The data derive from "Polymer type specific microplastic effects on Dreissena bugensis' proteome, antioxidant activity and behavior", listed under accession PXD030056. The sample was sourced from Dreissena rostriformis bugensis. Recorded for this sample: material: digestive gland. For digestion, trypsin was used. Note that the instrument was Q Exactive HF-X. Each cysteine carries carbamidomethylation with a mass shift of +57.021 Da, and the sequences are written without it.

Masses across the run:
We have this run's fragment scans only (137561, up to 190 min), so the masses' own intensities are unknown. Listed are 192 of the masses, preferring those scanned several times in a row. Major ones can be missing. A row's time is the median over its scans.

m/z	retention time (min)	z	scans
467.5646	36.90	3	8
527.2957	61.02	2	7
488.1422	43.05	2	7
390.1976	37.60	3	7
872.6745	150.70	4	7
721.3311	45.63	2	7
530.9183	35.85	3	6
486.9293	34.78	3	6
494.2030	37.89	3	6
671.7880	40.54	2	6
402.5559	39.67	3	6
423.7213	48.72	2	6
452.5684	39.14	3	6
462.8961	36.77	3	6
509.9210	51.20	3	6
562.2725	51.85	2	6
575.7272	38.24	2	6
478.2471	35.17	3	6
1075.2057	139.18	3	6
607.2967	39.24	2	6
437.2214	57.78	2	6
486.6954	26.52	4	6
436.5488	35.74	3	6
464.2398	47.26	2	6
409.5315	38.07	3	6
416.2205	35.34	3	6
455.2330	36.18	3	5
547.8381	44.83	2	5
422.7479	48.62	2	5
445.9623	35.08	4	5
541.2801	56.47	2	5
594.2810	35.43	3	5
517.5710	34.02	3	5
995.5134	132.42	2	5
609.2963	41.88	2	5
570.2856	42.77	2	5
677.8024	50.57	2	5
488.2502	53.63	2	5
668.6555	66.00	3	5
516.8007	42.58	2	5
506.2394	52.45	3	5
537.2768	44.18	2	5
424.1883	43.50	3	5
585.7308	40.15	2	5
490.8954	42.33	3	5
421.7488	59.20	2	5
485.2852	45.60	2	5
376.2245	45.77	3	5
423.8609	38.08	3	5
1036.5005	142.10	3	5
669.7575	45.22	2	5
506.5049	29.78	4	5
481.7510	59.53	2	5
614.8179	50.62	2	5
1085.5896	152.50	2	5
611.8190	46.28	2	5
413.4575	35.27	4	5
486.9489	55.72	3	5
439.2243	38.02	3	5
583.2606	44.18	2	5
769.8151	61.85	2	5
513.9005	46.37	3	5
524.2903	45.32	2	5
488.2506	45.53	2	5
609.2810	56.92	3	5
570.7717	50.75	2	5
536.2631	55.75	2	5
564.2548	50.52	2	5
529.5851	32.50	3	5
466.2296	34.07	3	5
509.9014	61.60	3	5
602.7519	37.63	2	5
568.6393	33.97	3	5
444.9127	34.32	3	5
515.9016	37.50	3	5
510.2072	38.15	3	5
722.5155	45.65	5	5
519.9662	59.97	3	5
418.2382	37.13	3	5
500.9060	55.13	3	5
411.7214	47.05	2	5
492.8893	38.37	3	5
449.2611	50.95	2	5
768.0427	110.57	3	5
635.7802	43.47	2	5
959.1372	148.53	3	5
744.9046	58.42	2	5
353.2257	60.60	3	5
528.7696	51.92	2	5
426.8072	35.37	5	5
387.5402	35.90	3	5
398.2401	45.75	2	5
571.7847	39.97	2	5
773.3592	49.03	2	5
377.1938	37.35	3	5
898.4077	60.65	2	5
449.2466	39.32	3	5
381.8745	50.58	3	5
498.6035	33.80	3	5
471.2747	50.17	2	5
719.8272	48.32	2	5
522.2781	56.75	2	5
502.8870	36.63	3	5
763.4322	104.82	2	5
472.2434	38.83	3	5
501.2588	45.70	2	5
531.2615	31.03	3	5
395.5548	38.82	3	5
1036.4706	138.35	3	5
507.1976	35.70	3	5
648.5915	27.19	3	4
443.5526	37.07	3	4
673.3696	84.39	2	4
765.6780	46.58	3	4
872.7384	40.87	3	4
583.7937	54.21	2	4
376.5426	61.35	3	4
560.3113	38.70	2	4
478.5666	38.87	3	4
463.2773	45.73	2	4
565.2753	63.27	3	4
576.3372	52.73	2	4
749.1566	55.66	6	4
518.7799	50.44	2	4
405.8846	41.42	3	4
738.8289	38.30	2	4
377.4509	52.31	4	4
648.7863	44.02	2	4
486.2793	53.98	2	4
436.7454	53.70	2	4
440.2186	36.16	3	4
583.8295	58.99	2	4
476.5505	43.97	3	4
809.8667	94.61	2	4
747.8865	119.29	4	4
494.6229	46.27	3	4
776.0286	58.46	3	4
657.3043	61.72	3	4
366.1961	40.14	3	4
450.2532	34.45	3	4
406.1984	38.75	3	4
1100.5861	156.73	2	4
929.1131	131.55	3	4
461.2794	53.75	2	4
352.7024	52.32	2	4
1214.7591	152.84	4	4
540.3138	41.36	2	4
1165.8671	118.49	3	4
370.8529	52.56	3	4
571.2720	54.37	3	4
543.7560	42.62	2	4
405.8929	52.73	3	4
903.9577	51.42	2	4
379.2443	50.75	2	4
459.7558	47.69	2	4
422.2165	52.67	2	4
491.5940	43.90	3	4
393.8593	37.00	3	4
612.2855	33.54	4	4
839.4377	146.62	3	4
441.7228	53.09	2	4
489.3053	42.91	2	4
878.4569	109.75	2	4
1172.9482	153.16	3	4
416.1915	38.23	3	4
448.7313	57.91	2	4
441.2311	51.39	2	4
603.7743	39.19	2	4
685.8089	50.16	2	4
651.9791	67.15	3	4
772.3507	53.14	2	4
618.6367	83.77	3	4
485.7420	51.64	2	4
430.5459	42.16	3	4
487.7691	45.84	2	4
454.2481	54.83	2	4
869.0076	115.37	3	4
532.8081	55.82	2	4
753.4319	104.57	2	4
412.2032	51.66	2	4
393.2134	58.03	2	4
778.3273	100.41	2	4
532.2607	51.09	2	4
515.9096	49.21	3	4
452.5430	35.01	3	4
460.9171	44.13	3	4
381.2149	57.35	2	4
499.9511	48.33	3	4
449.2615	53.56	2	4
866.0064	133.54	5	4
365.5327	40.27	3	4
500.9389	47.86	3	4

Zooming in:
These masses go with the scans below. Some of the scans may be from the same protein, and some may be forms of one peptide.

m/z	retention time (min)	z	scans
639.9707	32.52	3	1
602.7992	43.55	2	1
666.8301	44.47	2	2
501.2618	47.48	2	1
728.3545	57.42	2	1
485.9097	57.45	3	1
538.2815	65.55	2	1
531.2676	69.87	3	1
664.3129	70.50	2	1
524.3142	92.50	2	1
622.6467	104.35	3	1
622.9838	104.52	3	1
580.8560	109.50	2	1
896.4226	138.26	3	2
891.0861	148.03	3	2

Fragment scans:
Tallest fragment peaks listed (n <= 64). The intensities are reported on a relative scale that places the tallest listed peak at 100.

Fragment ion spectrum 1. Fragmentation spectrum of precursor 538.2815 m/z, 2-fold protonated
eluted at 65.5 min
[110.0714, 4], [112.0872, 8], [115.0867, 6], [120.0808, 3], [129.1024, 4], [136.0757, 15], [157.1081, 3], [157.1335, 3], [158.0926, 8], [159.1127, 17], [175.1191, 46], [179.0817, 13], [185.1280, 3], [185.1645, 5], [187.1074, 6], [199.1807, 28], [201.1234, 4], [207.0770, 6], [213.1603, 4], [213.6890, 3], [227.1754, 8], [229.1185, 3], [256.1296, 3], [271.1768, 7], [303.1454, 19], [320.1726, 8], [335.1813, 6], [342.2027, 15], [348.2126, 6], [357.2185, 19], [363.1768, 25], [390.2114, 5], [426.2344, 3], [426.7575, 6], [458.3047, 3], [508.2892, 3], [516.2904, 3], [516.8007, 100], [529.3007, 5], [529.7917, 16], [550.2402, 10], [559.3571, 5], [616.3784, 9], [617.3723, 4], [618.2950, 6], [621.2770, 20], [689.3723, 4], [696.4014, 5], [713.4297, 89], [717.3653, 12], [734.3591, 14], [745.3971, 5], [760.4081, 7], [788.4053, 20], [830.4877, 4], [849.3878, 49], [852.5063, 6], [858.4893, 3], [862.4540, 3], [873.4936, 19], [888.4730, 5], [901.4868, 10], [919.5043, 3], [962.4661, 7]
Fragment matches:
175.1191: y1
390.2114: y4
550.2402: y5
621.2770: y6
734.3591: y7
849.3878: y8
962.4661: y9
227.1754: b2
342.2027: b3
157.1081: y1-H2O
158.0926: y1-NH3
199.1807: a2
112.0872: Imm-R-NH3
Possible identities: {"IIDLACGTGR": "toss-up", "LIDIACGTGR": "toss-up"}
Protein: Methyltransferase domain-containing protein (DPMN_108280, A0A9D4QLV8, Dreissena polymorpha)

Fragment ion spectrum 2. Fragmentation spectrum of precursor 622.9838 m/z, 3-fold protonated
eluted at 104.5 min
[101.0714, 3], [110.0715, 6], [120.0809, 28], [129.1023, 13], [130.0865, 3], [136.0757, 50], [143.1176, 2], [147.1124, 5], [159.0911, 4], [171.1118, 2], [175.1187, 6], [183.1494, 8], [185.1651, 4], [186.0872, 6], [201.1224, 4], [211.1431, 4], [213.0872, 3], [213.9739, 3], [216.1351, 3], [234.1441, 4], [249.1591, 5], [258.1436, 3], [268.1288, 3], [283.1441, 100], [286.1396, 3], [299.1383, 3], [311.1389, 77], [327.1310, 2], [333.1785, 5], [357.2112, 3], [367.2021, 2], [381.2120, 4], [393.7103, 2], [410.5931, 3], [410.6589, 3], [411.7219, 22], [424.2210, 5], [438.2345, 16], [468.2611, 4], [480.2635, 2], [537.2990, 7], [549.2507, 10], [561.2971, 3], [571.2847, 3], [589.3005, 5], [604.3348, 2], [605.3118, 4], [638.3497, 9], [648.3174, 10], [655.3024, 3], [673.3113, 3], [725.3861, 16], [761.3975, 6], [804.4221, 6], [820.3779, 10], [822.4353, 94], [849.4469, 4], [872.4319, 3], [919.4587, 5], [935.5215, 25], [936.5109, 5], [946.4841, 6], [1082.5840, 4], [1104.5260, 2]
Fragment matches:
147.1124: y1
333.1785: y3
549.2507: y5
648.3174: y6
761.3975: y7
381.2120: y7 2+
946.4841: y9
673.3113: b6
820.3779: b7
919.4587: b8
1104.5260: b10
129.1023: y1-H2O
130.0865: y1-NH3
258.1436: y2-H2O
872.4319: y8-NH3
120.0809: b2-H2O 2+
655.3024: b6-H2O
101.0714: Imm-Q
Possible identities: {"KQDVDSFVGQLVSEGEK picked at isotope +2": "near certain"}
Protein: Coatomer subunit delta (DPMN_076445, A0A9D3YJ31, Dreissena polymorpha)

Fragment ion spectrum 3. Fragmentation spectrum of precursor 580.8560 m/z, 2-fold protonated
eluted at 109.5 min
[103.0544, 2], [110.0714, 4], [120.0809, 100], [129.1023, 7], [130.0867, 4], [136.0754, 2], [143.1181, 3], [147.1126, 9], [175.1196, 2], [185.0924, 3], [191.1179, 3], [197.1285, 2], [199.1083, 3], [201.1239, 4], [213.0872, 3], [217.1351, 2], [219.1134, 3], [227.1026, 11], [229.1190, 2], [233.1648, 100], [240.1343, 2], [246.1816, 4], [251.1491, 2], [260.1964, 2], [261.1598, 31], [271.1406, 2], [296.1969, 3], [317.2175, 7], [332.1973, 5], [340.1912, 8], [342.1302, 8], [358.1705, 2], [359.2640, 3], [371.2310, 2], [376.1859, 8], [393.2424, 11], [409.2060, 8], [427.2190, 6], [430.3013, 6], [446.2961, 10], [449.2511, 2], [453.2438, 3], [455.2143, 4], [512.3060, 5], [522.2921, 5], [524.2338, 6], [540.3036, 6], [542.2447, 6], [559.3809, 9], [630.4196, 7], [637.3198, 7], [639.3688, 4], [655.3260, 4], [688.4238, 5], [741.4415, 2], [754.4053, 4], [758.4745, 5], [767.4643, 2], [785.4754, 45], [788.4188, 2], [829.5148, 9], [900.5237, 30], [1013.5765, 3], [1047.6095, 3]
Fragment matches:
147.1126: y1
260.1964: y2
317.2175: y3
430.3013: y4
630.4196: y6
758.4745: y7
829.5148: y8
1047.6095: y10
261.1598: b2
332.1973: b3
129.1023: y1-H2O
130.0867: y1-NH3
741.4415: y7-NH3
371.2310: y7-NH3 2+
233.1648: a2
191.1179: int FA-CO
201.1239: int SI
219.1134: int FA
271.1406: int AAQ
358.1705: int AAQS
120.0809: Imm-F
Possible identities: {"LFAAQSIIGLK": "near certain"}
Protein: Coatomer subunit delta (DPMN_076445, A0A9D3YJ31, Dreissena polymorpha)

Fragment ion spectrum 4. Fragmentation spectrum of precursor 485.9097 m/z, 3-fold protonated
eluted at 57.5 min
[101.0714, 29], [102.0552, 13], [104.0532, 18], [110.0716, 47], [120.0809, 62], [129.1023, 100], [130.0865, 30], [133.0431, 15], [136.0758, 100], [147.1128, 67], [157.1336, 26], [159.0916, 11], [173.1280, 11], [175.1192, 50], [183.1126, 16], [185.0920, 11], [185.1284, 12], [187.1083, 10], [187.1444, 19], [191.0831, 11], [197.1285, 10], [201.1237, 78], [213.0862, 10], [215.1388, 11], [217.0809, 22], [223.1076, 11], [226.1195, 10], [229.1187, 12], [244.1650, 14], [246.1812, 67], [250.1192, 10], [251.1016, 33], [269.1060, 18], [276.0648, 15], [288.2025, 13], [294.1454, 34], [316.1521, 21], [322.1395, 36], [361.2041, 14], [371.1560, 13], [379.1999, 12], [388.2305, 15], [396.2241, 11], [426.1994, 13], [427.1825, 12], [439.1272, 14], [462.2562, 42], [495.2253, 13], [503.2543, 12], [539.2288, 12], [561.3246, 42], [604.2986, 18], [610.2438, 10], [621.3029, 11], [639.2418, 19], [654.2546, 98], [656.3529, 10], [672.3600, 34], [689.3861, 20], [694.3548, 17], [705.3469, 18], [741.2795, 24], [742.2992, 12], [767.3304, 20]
Fragment matches:
147.1128: y1
246.1812: y2
361.2041: y3
462.2562: y4
561.3246: y5
689.3861: y6
379.1999: b3
539.2288: b4
654.2546: b5
129.1023: y1-H2O
130.0865: y1-NH3
672.3600: y6-NH3
316.1521: int VTD
439.1272: int YCD
101.0714: Imm-Q
133.0431: Imm-C(cam)
136.0758: Imm-Y
Possible identities: {"KSYCDIQVTDVK": "near certain"}
Protein: Coatomer subunit delta (DPMN_076445, A0A9D3YJ31, Dreissena polymorpha)

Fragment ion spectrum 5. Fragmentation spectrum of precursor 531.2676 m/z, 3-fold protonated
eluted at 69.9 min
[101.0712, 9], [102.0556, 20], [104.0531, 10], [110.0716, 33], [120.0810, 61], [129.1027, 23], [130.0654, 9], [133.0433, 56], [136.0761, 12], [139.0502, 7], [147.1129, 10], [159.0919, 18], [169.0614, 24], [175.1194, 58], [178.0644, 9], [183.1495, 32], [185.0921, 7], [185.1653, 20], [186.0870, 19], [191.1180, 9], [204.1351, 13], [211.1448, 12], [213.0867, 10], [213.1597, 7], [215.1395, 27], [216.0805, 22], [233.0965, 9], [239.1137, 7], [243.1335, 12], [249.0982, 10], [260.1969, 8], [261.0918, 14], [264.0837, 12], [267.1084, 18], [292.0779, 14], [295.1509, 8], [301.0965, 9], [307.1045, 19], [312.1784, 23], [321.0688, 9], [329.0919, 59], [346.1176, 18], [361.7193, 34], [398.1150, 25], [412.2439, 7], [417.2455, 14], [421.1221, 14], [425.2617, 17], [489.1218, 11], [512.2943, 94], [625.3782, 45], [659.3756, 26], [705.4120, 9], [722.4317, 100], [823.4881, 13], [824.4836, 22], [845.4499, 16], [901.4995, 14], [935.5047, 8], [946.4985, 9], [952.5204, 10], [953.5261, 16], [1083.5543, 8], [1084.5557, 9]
Fragment matches:
175.1194: y1
417.2455: y3
659.3756: y5
845.4499: y6
946.4985: y7
1083.5543: y8
243.1335: b2
215.1395: a2
102.0556: Imm-E
110.0716: Imm-H
159.0919: Imm-W
1084.5557: y8 13C
Possible identities: {"LEHEHTWELLER": "near certain"}
Protein: Methyltransferase domain-containing protein (DPMN_108280, A0A9D4QLV8, Dreissena polymorpha)

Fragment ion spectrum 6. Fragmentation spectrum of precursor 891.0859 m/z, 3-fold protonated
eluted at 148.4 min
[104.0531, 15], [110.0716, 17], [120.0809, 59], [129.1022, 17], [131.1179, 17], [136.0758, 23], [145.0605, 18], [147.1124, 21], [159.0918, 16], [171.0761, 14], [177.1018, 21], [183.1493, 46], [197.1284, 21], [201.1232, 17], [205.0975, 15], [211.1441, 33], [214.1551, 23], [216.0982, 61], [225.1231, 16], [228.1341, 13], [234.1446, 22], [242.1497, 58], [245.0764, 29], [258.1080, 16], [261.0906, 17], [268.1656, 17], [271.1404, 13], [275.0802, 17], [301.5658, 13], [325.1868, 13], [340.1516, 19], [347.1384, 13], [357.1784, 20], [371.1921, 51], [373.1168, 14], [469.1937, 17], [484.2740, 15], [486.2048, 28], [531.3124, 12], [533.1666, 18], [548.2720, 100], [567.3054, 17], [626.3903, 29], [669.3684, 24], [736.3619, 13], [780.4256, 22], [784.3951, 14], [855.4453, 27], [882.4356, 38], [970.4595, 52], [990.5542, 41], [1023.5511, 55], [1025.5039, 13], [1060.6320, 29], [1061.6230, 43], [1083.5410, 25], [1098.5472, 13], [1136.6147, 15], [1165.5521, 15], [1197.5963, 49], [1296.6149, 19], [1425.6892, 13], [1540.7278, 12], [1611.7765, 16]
Fragment matches:
147.1124: y1
234.1446: y2
567.3054: y5
780.4256: y7
990.5542: y9
1098.5472: y20 2+
145.0605: b2
216.0982: b3
347.1384: b4
129.1022: y1-H2O
325.1868: y6-NH3 2+
104.0531: Imm-M
110.0716: Imm-H
120.0809: Imm-F
Possible identities: {"SGAMEFSVGGHPDDFFPINVSFVSK": "very likely"}
Protein: Coatomer subunit delta (DPMN_076445, A0A9D3YJ31, Dreissena polymorpha)
Probable co-eluting peptide: QLDEVNLDADFSLFR (2+), giving b2 242.1497, b3 357.1784, y5 669.3684, y6 784.3951, y8 970.4595, y9 1083.5410, y10 1197.5963, y13 1540.7278

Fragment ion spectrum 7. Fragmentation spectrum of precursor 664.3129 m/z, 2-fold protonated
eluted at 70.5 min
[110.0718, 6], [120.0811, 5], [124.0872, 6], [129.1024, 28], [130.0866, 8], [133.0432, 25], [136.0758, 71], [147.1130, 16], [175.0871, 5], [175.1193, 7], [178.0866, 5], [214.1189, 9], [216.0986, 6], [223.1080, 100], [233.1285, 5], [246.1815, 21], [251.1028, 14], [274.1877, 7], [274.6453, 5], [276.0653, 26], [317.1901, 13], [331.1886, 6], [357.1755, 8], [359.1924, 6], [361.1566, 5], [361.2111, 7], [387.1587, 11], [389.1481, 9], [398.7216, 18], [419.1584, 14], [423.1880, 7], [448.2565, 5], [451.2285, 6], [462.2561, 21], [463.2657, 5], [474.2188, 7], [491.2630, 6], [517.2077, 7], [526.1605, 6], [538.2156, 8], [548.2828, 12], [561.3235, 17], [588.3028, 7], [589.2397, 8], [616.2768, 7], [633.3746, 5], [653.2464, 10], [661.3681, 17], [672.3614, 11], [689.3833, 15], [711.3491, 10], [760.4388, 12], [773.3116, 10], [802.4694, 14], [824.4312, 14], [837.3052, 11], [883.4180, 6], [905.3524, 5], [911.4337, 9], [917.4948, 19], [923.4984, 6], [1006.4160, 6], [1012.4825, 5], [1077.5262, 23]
Relative to scan 4, the neutral mass is about 128.10 Da lighter. The peaks in common include scan 4's y1, y2, y3, y4, y5 and y6. Moved by the same mass: that scan's b3 to 251.1028 (b2 here), b5 to 526.1605 (b4 here).
Fragment matches:
147.1130: y1
246.1815: y2
361.2111: y3
462.2561: y4
561.3235: y5
689.3833: y6
802.4694: y7
917.4948: y8
1077.5262: y9
251.1028: b2
526.1605: b4
129.1024: y1-H2O
130.0866: y1-NH3
672.3614: y6-NH3
223.1080: a2
276.0653: int CD
357.1755: int DIQ
389.1481: int CDI
517.2077: int CDIQ
133.0432: Imm-C(cam)
136.0758: Imm-Y
Possible identities: {"SYCDIQVTDVK": "near certain"}
Protein: Coatomer subunit delta (DPMN_076445, A0A9D3YJ31, Dreissena polymorpha)

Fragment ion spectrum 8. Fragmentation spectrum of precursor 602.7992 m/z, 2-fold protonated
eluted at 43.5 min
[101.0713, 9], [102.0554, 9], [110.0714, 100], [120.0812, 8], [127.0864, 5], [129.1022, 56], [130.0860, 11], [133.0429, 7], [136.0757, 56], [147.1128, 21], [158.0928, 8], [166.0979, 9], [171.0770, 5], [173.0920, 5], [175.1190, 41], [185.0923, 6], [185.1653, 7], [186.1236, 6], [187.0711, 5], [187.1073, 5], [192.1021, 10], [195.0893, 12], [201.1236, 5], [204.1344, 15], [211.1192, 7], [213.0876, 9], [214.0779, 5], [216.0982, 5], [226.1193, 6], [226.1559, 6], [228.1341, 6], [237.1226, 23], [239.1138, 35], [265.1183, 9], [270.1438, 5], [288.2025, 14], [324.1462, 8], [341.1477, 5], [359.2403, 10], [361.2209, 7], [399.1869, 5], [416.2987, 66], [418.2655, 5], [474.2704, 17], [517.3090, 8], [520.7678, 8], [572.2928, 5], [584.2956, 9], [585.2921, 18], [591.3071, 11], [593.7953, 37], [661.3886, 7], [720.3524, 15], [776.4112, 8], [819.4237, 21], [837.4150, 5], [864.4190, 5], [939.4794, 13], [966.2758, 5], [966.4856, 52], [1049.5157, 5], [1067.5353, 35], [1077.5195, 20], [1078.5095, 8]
Fragment matches:
175.1190: y1
361.2209: y3
591.3071: y5
720.3524: y6
819.4237: y7
966.4856: y8
1067.5353: y9
239.1138: b2
158.0928: y1-NH3
1049.5157: y9-H2O
211.1192: a2
593.7953: p-H2O 2+
102.0554: Imm-E
110.0714: Imm-H
120.0812: Imm-F
Possible identities: {"HTFVETESVR": "near certain"}
Protein: Coatomer subunit delta (DPMN_076445, A0A9D3YJ31, Dreissena polymorpha)

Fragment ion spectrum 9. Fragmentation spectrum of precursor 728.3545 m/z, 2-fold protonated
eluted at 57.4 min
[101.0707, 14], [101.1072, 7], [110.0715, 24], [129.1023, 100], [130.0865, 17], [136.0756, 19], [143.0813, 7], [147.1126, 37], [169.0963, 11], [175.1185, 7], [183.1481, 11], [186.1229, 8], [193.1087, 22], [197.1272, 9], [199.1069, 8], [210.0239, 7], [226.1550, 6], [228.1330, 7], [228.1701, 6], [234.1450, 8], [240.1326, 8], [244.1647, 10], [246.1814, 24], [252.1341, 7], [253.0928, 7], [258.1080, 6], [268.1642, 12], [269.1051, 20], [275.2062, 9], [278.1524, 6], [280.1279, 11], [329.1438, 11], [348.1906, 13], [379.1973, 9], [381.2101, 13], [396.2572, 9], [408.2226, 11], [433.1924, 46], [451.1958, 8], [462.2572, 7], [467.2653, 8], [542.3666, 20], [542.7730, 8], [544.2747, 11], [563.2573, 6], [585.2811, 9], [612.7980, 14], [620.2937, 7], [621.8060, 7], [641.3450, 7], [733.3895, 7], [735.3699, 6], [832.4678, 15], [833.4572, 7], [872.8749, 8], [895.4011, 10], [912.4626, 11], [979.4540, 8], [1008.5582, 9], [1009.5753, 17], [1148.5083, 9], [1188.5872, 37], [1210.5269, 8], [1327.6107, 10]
Same neutral mass as scan 4, at another charge and at about the same time. Recurring here: that scan's b3, y1, y2 and y4.
Fragment matches:
147.1126: y1
246.1814: y2
462.2572: y4
1327.6107: y11
379.1973: b3
895.4011: b7
1210.5269: b10
129.1023: y1-H2O
130.0865: y1-NH3
228.1701: y2-H2O
199.1069: b2-NH3
101.1072: a1
101.0707: Imm-Q
136.0756: Imm-Y
Possible identities: {"KSYCDIQVTDVK": "very likely"}
Protein: Coatomer subunit delta (DPMN_076445, A0A9D3YJ31, Dreissena polymorpha)

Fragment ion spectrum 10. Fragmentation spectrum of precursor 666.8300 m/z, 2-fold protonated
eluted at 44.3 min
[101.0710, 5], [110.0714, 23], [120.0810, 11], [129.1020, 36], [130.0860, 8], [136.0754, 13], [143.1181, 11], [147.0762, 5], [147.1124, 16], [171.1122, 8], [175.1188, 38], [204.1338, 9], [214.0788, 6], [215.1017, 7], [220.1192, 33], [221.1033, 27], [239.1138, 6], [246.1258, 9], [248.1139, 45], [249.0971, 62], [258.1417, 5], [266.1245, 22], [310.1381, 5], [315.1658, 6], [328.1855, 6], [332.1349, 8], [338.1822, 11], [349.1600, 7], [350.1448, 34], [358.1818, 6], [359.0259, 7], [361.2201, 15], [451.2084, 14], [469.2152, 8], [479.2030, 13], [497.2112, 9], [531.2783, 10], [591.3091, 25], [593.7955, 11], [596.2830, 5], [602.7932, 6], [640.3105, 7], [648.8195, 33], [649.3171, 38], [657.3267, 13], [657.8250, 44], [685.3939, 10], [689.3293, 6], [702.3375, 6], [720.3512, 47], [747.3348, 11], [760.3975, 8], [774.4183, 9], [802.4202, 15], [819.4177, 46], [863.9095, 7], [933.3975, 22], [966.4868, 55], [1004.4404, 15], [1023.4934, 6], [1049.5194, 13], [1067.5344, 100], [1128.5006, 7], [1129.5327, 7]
Against scan 8, the neutral mass is about 128.06 Da heavier. Recurring here: scan 8's y1, y3, y5, y6, y7, y8 and y9.
Fragment matches:
175.1188: y1
361.2201: y3
591.3091: y5
720.3512: y6
819.4177: y7
966.4868: y8
1067.5344: y9
266.1245: b2
702.3375: y6-H2O
1049.5194: y9-H2O
593.7955: y10-H2O 2+
248.1139: b2-H2O
249.0971: b2-NH3
349.1600: b3-H2O
350.1448: b3-NH3
497.2112: b4-NH3
596.2830: b5-NH3
101.0710: a1
657.8250: p-H2O 2+
221.1033: int HT-H2O
239.1138: int HT
110.0714: Imm-H
120.0810: Imm-F
Possible identities: {"QHTFVETESVR": "near certain"}
Protein: Coatomer subunit delta (DPMN_076445, A0A9D3YJ31, Dreissena polymorpha)
Probable co-eluting peptide: VDLAGESQQGGDR (2+), giving b2 215.1017, b3 328.1855, y7 747.3348, y9 933.3975, y10 1004.4404

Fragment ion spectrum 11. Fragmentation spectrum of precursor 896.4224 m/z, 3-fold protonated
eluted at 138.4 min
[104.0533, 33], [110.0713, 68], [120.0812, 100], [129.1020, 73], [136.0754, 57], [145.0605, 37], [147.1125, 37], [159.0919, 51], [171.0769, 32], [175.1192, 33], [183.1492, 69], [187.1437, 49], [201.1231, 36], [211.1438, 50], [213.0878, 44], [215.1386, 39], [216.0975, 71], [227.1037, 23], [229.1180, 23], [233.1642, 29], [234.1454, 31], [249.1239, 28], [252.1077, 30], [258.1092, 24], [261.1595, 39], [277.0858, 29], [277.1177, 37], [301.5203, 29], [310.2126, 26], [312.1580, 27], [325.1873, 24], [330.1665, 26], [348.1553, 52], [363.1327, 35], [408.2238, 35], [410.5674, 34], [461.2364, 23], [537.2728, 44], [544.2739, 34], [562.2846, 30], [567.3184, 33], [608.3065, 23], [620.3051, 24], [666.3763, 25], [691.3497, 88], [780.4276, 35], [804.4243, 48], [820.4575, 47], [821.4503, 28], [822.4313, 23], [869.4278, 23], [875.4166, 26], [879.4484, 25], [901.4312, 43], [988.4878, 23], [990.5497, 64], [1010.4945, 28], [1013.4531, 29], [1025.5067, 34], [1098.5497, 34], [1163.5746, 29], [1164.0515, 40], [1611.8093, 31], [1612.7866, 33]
Against scan 6, this peptide measures about 16.01 Da heavier. Recurring here: that scan's b2, b3, y1, y2, y5, y7, y9 and y20 2+.
Fragment matches:
147.1125: y1
234.1454: y2
567.3184: y5
666.3763: y6
780.4276: y7
990.5497: y9
1611.8093: y14
1098.5497: y20 2+
145.0605: b2
216.0975: b3
363.1327: b4
129.1020: y1-H2O
325.1873: y6-NH3 2+
691.3497: y12-H2O 2+
252.1077: int GGH
104.0533: Imm-M
110.0713: Imm-H
120.0812: Imm-F
Possible identities: {"SGAM[Oxidation]EFSVGGHPDDFFPINVSFVSK": "very likely"}
Protein: Coatomer subunit delta (DPMN_076445, A0A9D3YJ31, Dreissena polymorpha)

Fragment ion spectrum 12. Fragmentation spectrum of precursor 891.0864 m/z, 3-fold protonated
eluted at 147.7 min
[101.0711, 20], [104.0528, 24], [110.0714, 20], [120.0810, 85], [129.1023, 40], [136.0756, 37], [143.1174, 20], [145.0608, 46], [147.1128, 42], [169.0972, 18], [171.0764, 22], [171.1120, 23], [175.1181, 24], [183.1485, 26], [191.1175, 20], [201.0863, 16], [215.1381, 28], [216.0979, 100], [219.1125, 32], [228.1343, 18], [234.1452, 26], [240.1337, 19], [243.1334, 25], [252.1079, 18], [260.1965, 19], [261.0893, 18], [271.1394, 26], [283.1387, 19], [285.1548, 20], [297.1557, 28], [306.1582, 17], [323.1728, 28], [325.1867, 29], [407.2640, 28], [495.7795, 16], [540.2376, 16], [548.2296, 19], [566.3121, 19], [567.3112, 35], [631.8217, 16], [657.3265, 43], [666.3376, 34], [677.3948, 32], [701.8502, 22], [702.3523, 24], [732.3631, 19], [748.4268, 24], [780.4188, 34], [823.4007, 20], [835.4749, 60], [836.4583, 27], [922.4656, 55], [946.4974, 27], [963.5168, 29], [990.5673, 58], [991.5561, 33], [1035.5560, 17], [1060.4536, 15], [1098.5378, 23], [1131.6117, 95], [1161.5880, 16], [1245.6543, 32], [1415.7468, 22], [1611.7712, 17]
The same precursor as scan 6. The peaks in common include scan 6's b2, b3, y1, y2, y5, y7, y9 and y20 2+.
Fragment matches:
147.1128: y1
234.1452: y2
567.3112: y5
780.4188: y7
990.5673: y9
495.7795: y9 2+
1098.5378: y20 2+
145.0608: b2
216.0979: b3
1060.4536: b11
129.1023: y1-H2O
325.1867: y6-NH3 2+
252.1079: int GGH
104.0528: Imm-M
110.0714: Imm-H
120.0810: Imm-F
Possible identities: {"SGAMEFSVGGHPDDFFPINVSFVSK": "very likely"}
Protein: Coatomer subunit delta (DPMN_076445, A0A9D3YJ31, Dreissena polymorpha)
Probable co-eluting peptide: FAAEEFKVPAATSAIITNDGIGINPAQSAGNVFLK (4+), giving b2 219.1125, y2 260.1965, y3 407.2640, y6 677.3948, b7 823.4007, b8 922.4656, y11 1131.6117, b11 1161.5880, y12 1245.6543

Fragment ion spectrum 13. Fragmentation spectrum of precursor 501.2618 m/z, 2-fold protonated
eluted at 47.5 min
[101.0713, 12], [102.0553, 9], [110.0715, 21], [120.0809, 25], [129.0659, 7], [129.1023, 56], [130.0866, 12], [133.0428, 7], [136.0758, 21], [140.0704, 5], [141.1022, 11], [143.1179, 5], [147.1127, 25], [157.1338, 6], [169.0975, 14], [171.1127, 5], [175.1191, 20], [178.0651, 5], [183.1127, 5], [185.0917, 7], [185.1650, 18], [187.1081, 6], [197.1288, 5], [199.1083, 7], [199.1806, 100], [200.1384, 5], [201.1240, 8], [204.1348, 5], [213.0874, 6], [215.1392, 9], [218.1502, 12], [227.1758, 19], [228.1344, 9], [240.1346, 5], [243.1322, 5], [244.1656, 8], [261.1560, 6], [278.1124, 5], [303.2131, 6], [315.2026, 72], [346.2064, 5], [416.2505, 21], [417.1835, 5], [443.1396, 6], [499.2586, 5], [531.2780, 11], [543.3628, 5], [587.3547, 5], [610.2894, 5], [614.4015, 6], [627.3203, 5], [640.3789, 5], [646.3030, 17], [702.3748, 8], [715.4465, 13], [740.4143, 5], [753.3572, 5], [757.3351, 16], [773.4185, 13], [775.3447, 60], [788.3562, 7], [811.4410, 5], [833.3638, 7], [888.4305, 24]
Fragment matches:
147.1127: y1
218.1502: y2
315.2026: y3
416.2505: y4
531.2780: y5
646.3030: y6
775.3447: y7
888.4305: y8
227.1758: b2
129.1023: y1-H2O
130.0866: y1-NH3
200.1384: y2-H2O
201.1240: y2-NH3
757.3351: y7-H2O
199.1806: a2
141.1022: int PA-CO
169.0975: int PA
171.1127: int TP-CO
199.1083: int TP
215.1392: int LE-CO
243.1322: int LE
102.0553: Imm-E
Possible identities: {"LLEDDTPAK": "near certain"}
Protein: Coatomer subunit delta (DPMN_076445, A0A9D3YJ31, Dreissena polymorpha)
Probable co-eluting peptide: GAVADIQGAAK (2+), giving b2 129.0659, b3 228.1344, y4 346.2064, y6 587.3547, y7 702.3748, y8 773.4185

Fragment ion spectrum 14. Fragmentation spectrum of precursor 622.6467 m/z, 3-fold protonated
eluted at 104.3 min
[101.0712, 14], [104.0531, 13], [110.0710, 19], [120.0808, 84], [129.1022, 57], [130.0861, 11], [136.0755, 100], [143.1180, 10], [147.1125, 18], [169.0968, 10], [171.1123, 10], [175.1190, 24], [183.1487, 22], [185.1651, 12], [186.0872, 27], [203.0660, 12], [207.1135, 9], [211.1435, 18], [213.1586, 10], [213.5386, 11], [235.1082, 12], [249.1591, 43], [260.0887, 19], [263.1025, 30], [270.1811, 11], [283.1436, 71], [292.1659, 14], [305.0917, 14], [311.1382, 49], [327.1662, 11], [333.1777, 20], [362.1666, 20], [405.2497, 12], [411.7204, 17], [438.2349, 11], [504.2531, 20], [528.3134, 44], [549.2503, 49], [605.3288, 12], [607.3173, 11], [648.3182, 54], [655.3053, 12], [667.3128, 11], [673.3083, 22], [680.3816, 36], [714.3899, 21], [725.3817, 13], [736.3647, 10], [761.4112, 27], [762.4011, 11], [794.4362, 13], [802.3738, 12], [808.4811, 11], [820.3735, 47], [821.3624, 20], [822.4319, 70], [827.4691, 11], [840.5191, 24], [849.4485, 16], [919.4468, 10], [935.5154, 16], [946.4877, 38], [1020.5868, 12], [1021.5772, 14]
Fragment matches:
147.1125: y1
333.1777: y3
549.2503: y5
648.3182: y6
761.4112: y7
946.4877: y9
673.3083: b6
820.3735: b7
919.4468: b8
129.1022: y1-H2O
130.0861: y1-NH3
120.0808: b2-H2O 2+
655.3053: b6-H2O
802.3738: b7-H2O
101.0712: Imm-Q
Possible identities: {"KQDVDSFVGQLVSEGEK picked at isotope +1": "near certain"}
Protein: Coatomer subunit delta (DPMN_076445, A0A9D3YJ31, Dreissena polymorpha)

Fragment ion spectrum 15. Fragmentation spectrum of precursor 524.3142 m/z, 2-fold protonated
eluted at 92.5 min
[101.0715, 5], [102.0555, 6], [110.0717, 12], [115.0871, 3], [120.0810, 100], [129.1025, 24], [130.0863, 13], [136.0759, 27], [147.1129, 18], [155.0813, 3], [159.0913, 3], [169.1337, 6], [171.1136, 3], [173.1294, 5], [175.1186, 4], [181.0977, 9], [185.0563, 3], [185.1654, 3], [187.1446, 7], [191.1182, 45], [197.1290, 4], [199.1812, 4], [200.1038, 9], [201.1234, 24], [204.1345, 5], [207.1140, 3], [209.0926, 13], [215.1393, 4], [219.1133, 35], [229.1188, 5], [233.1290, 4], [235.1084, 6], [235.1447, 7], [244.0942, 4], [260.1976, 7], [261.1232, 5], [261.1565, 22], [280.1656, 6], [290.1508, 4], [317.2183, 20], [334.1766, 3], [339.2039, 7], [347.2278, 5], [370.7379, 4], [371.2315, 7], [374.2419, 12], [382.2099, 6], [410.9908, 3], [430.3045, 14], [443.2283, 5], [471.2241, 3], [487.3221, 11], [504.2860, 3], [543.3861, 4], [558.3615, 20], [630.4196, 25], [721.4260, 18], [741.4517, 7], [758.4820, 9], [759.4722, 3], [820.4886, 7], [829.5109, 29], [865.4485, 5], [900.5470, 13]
Relative to scan 3, this peptide measures about 113.08 Da lighter. Recurring here: scan 3's y1, y2, y3, y4, y6, y7 and y8. Moved by the same mass: that scan's b3 to 219.1133 (b2 here).
Fragment matches:
147.1129: y1
260.1976: y2
317.2183: y3
430.3045: y4
543.3861: y5
630.4196: y6
758.4820: y7
829.5109: y8
900.5470: y9
219.1133: b2
290.1508: b3
129.1025: y1-H2O
130.0863: y1-NH3
741.4517: y7-NH3
370.7379: y7-H2O 2+
371.2315: y7-NH3 2+
191.1182: a2
171.1136: int IG
173.1294: int SI-CO
200.1038: int AQ
201.1234: int SI
101.0715: Imm-Q
120.0810: Imm-F
Possible identities: {"FAAQSIIGLK": "near certain"}
Protein: Coatomer subunit delta (DPMN_076445, A0A9D3YJ31, Dreissena polymorpha)

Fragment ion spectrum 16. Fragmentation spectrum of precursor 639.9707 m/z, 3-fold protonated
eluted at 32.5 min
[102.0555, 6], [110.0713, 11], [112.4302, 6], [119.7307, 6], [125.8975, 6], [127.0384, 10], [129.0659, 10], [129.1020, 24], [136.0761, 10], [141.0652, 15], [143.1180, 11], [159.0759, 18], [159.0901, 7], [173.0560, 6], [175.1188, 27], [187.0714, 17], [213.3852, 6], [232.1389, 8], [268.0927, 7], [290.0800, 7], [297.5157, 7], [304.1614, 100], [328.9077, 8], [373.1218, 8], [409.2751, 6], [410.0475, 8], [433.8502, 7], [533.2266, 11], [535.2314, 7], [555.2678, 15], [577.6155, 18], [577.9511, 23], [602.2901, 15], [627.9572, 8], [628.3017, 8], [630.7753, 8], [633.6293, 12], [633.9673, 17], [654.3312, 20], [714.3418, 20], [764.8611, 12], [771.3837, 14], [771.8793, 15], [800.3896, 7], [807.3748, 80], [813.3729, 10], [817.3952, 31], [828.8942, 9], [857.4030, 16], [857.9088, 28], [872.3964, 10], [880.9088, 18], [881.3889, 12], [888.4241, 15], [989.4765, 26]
Fragment matches: -
Possible identities: no confident match

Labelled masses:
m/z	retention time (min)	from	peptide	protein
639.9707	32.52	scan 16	no label	-
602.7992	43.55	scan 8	HTFVETESVR	Coatomer subunit delta (A0A9D3YJ31)
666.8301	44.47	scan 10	QHTFVETESVR	Coatomer subunit delta (A0A9D3YJ31)
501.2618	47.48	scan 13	LLEDDTPAK	Coatomer subunit delta (A0A9D3YJ31)
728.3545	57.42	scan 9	KSYCDIQVTDVK	Coatomer subunit delta (A0A9D3YJ31)
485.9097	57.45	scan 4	KSYCDIQVTDVK	Coatomer subunit delta (A0A9D3YJ31)
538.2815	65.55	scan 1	IIDLACGTGR (I or L uncertain)	Methyltransferase domain-containing protein (A0A9D4QLV8)
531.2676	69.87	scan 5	LEHEHTWELLER	Methyltransferase domain-containing protein (A0A9D4QLV8)
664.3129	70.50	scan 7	SYCDIQVTDVK	Coatomer subunit delta (A0A9D3YJ31)
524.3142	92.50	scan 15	FAAQSIIGLK	Coatomer subunit delta (A0A9D3YJ31)
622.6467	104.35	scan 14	KQDVDSFVGQLVSEGEK picked at isotope +1	Coatomer subunit delta (A0A9D3YJ31)
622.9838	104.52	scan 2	KQDVDSFVGQLVSEGEK picked at isotope +2	Coatomer subunit delta (A0A9D3YJ31)
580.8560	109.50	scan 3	LFAAQSIIGLK	Coatomer subunit delta (A0A9D3YJ31)
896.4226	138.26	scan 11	SGAM[Oxidation]EFSVGGHPDDFFPINVSFVSK	Coatomer subunit delta (A0A9D3YJ31)
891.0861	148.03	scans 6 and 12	SGAMEFSVGGHPDDFFPINVSFVSK	Coatomer subunit delta (A0A9D3YJ31)

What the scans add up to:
- Scans 1 and 5: 2 peptides of Methyltransferase domain-containing protein (DPMN_108280, A0A9D4QLV8, Dreissena polymorpha). These scans cover residues 106-115 and 225-236 of its 294 residues.
- Scans 2, 3, 4, 6, 7, 8, 9, 10, 11, 12, 13, 14 and 15: 9 peptides of Coatomer subunit delta (DPMN_076445, A0A9D3YJ31, Dreissena polymorpha). These scans cover residues 22-32, 216-232, 320-330 and 434-479 of its 494 residues.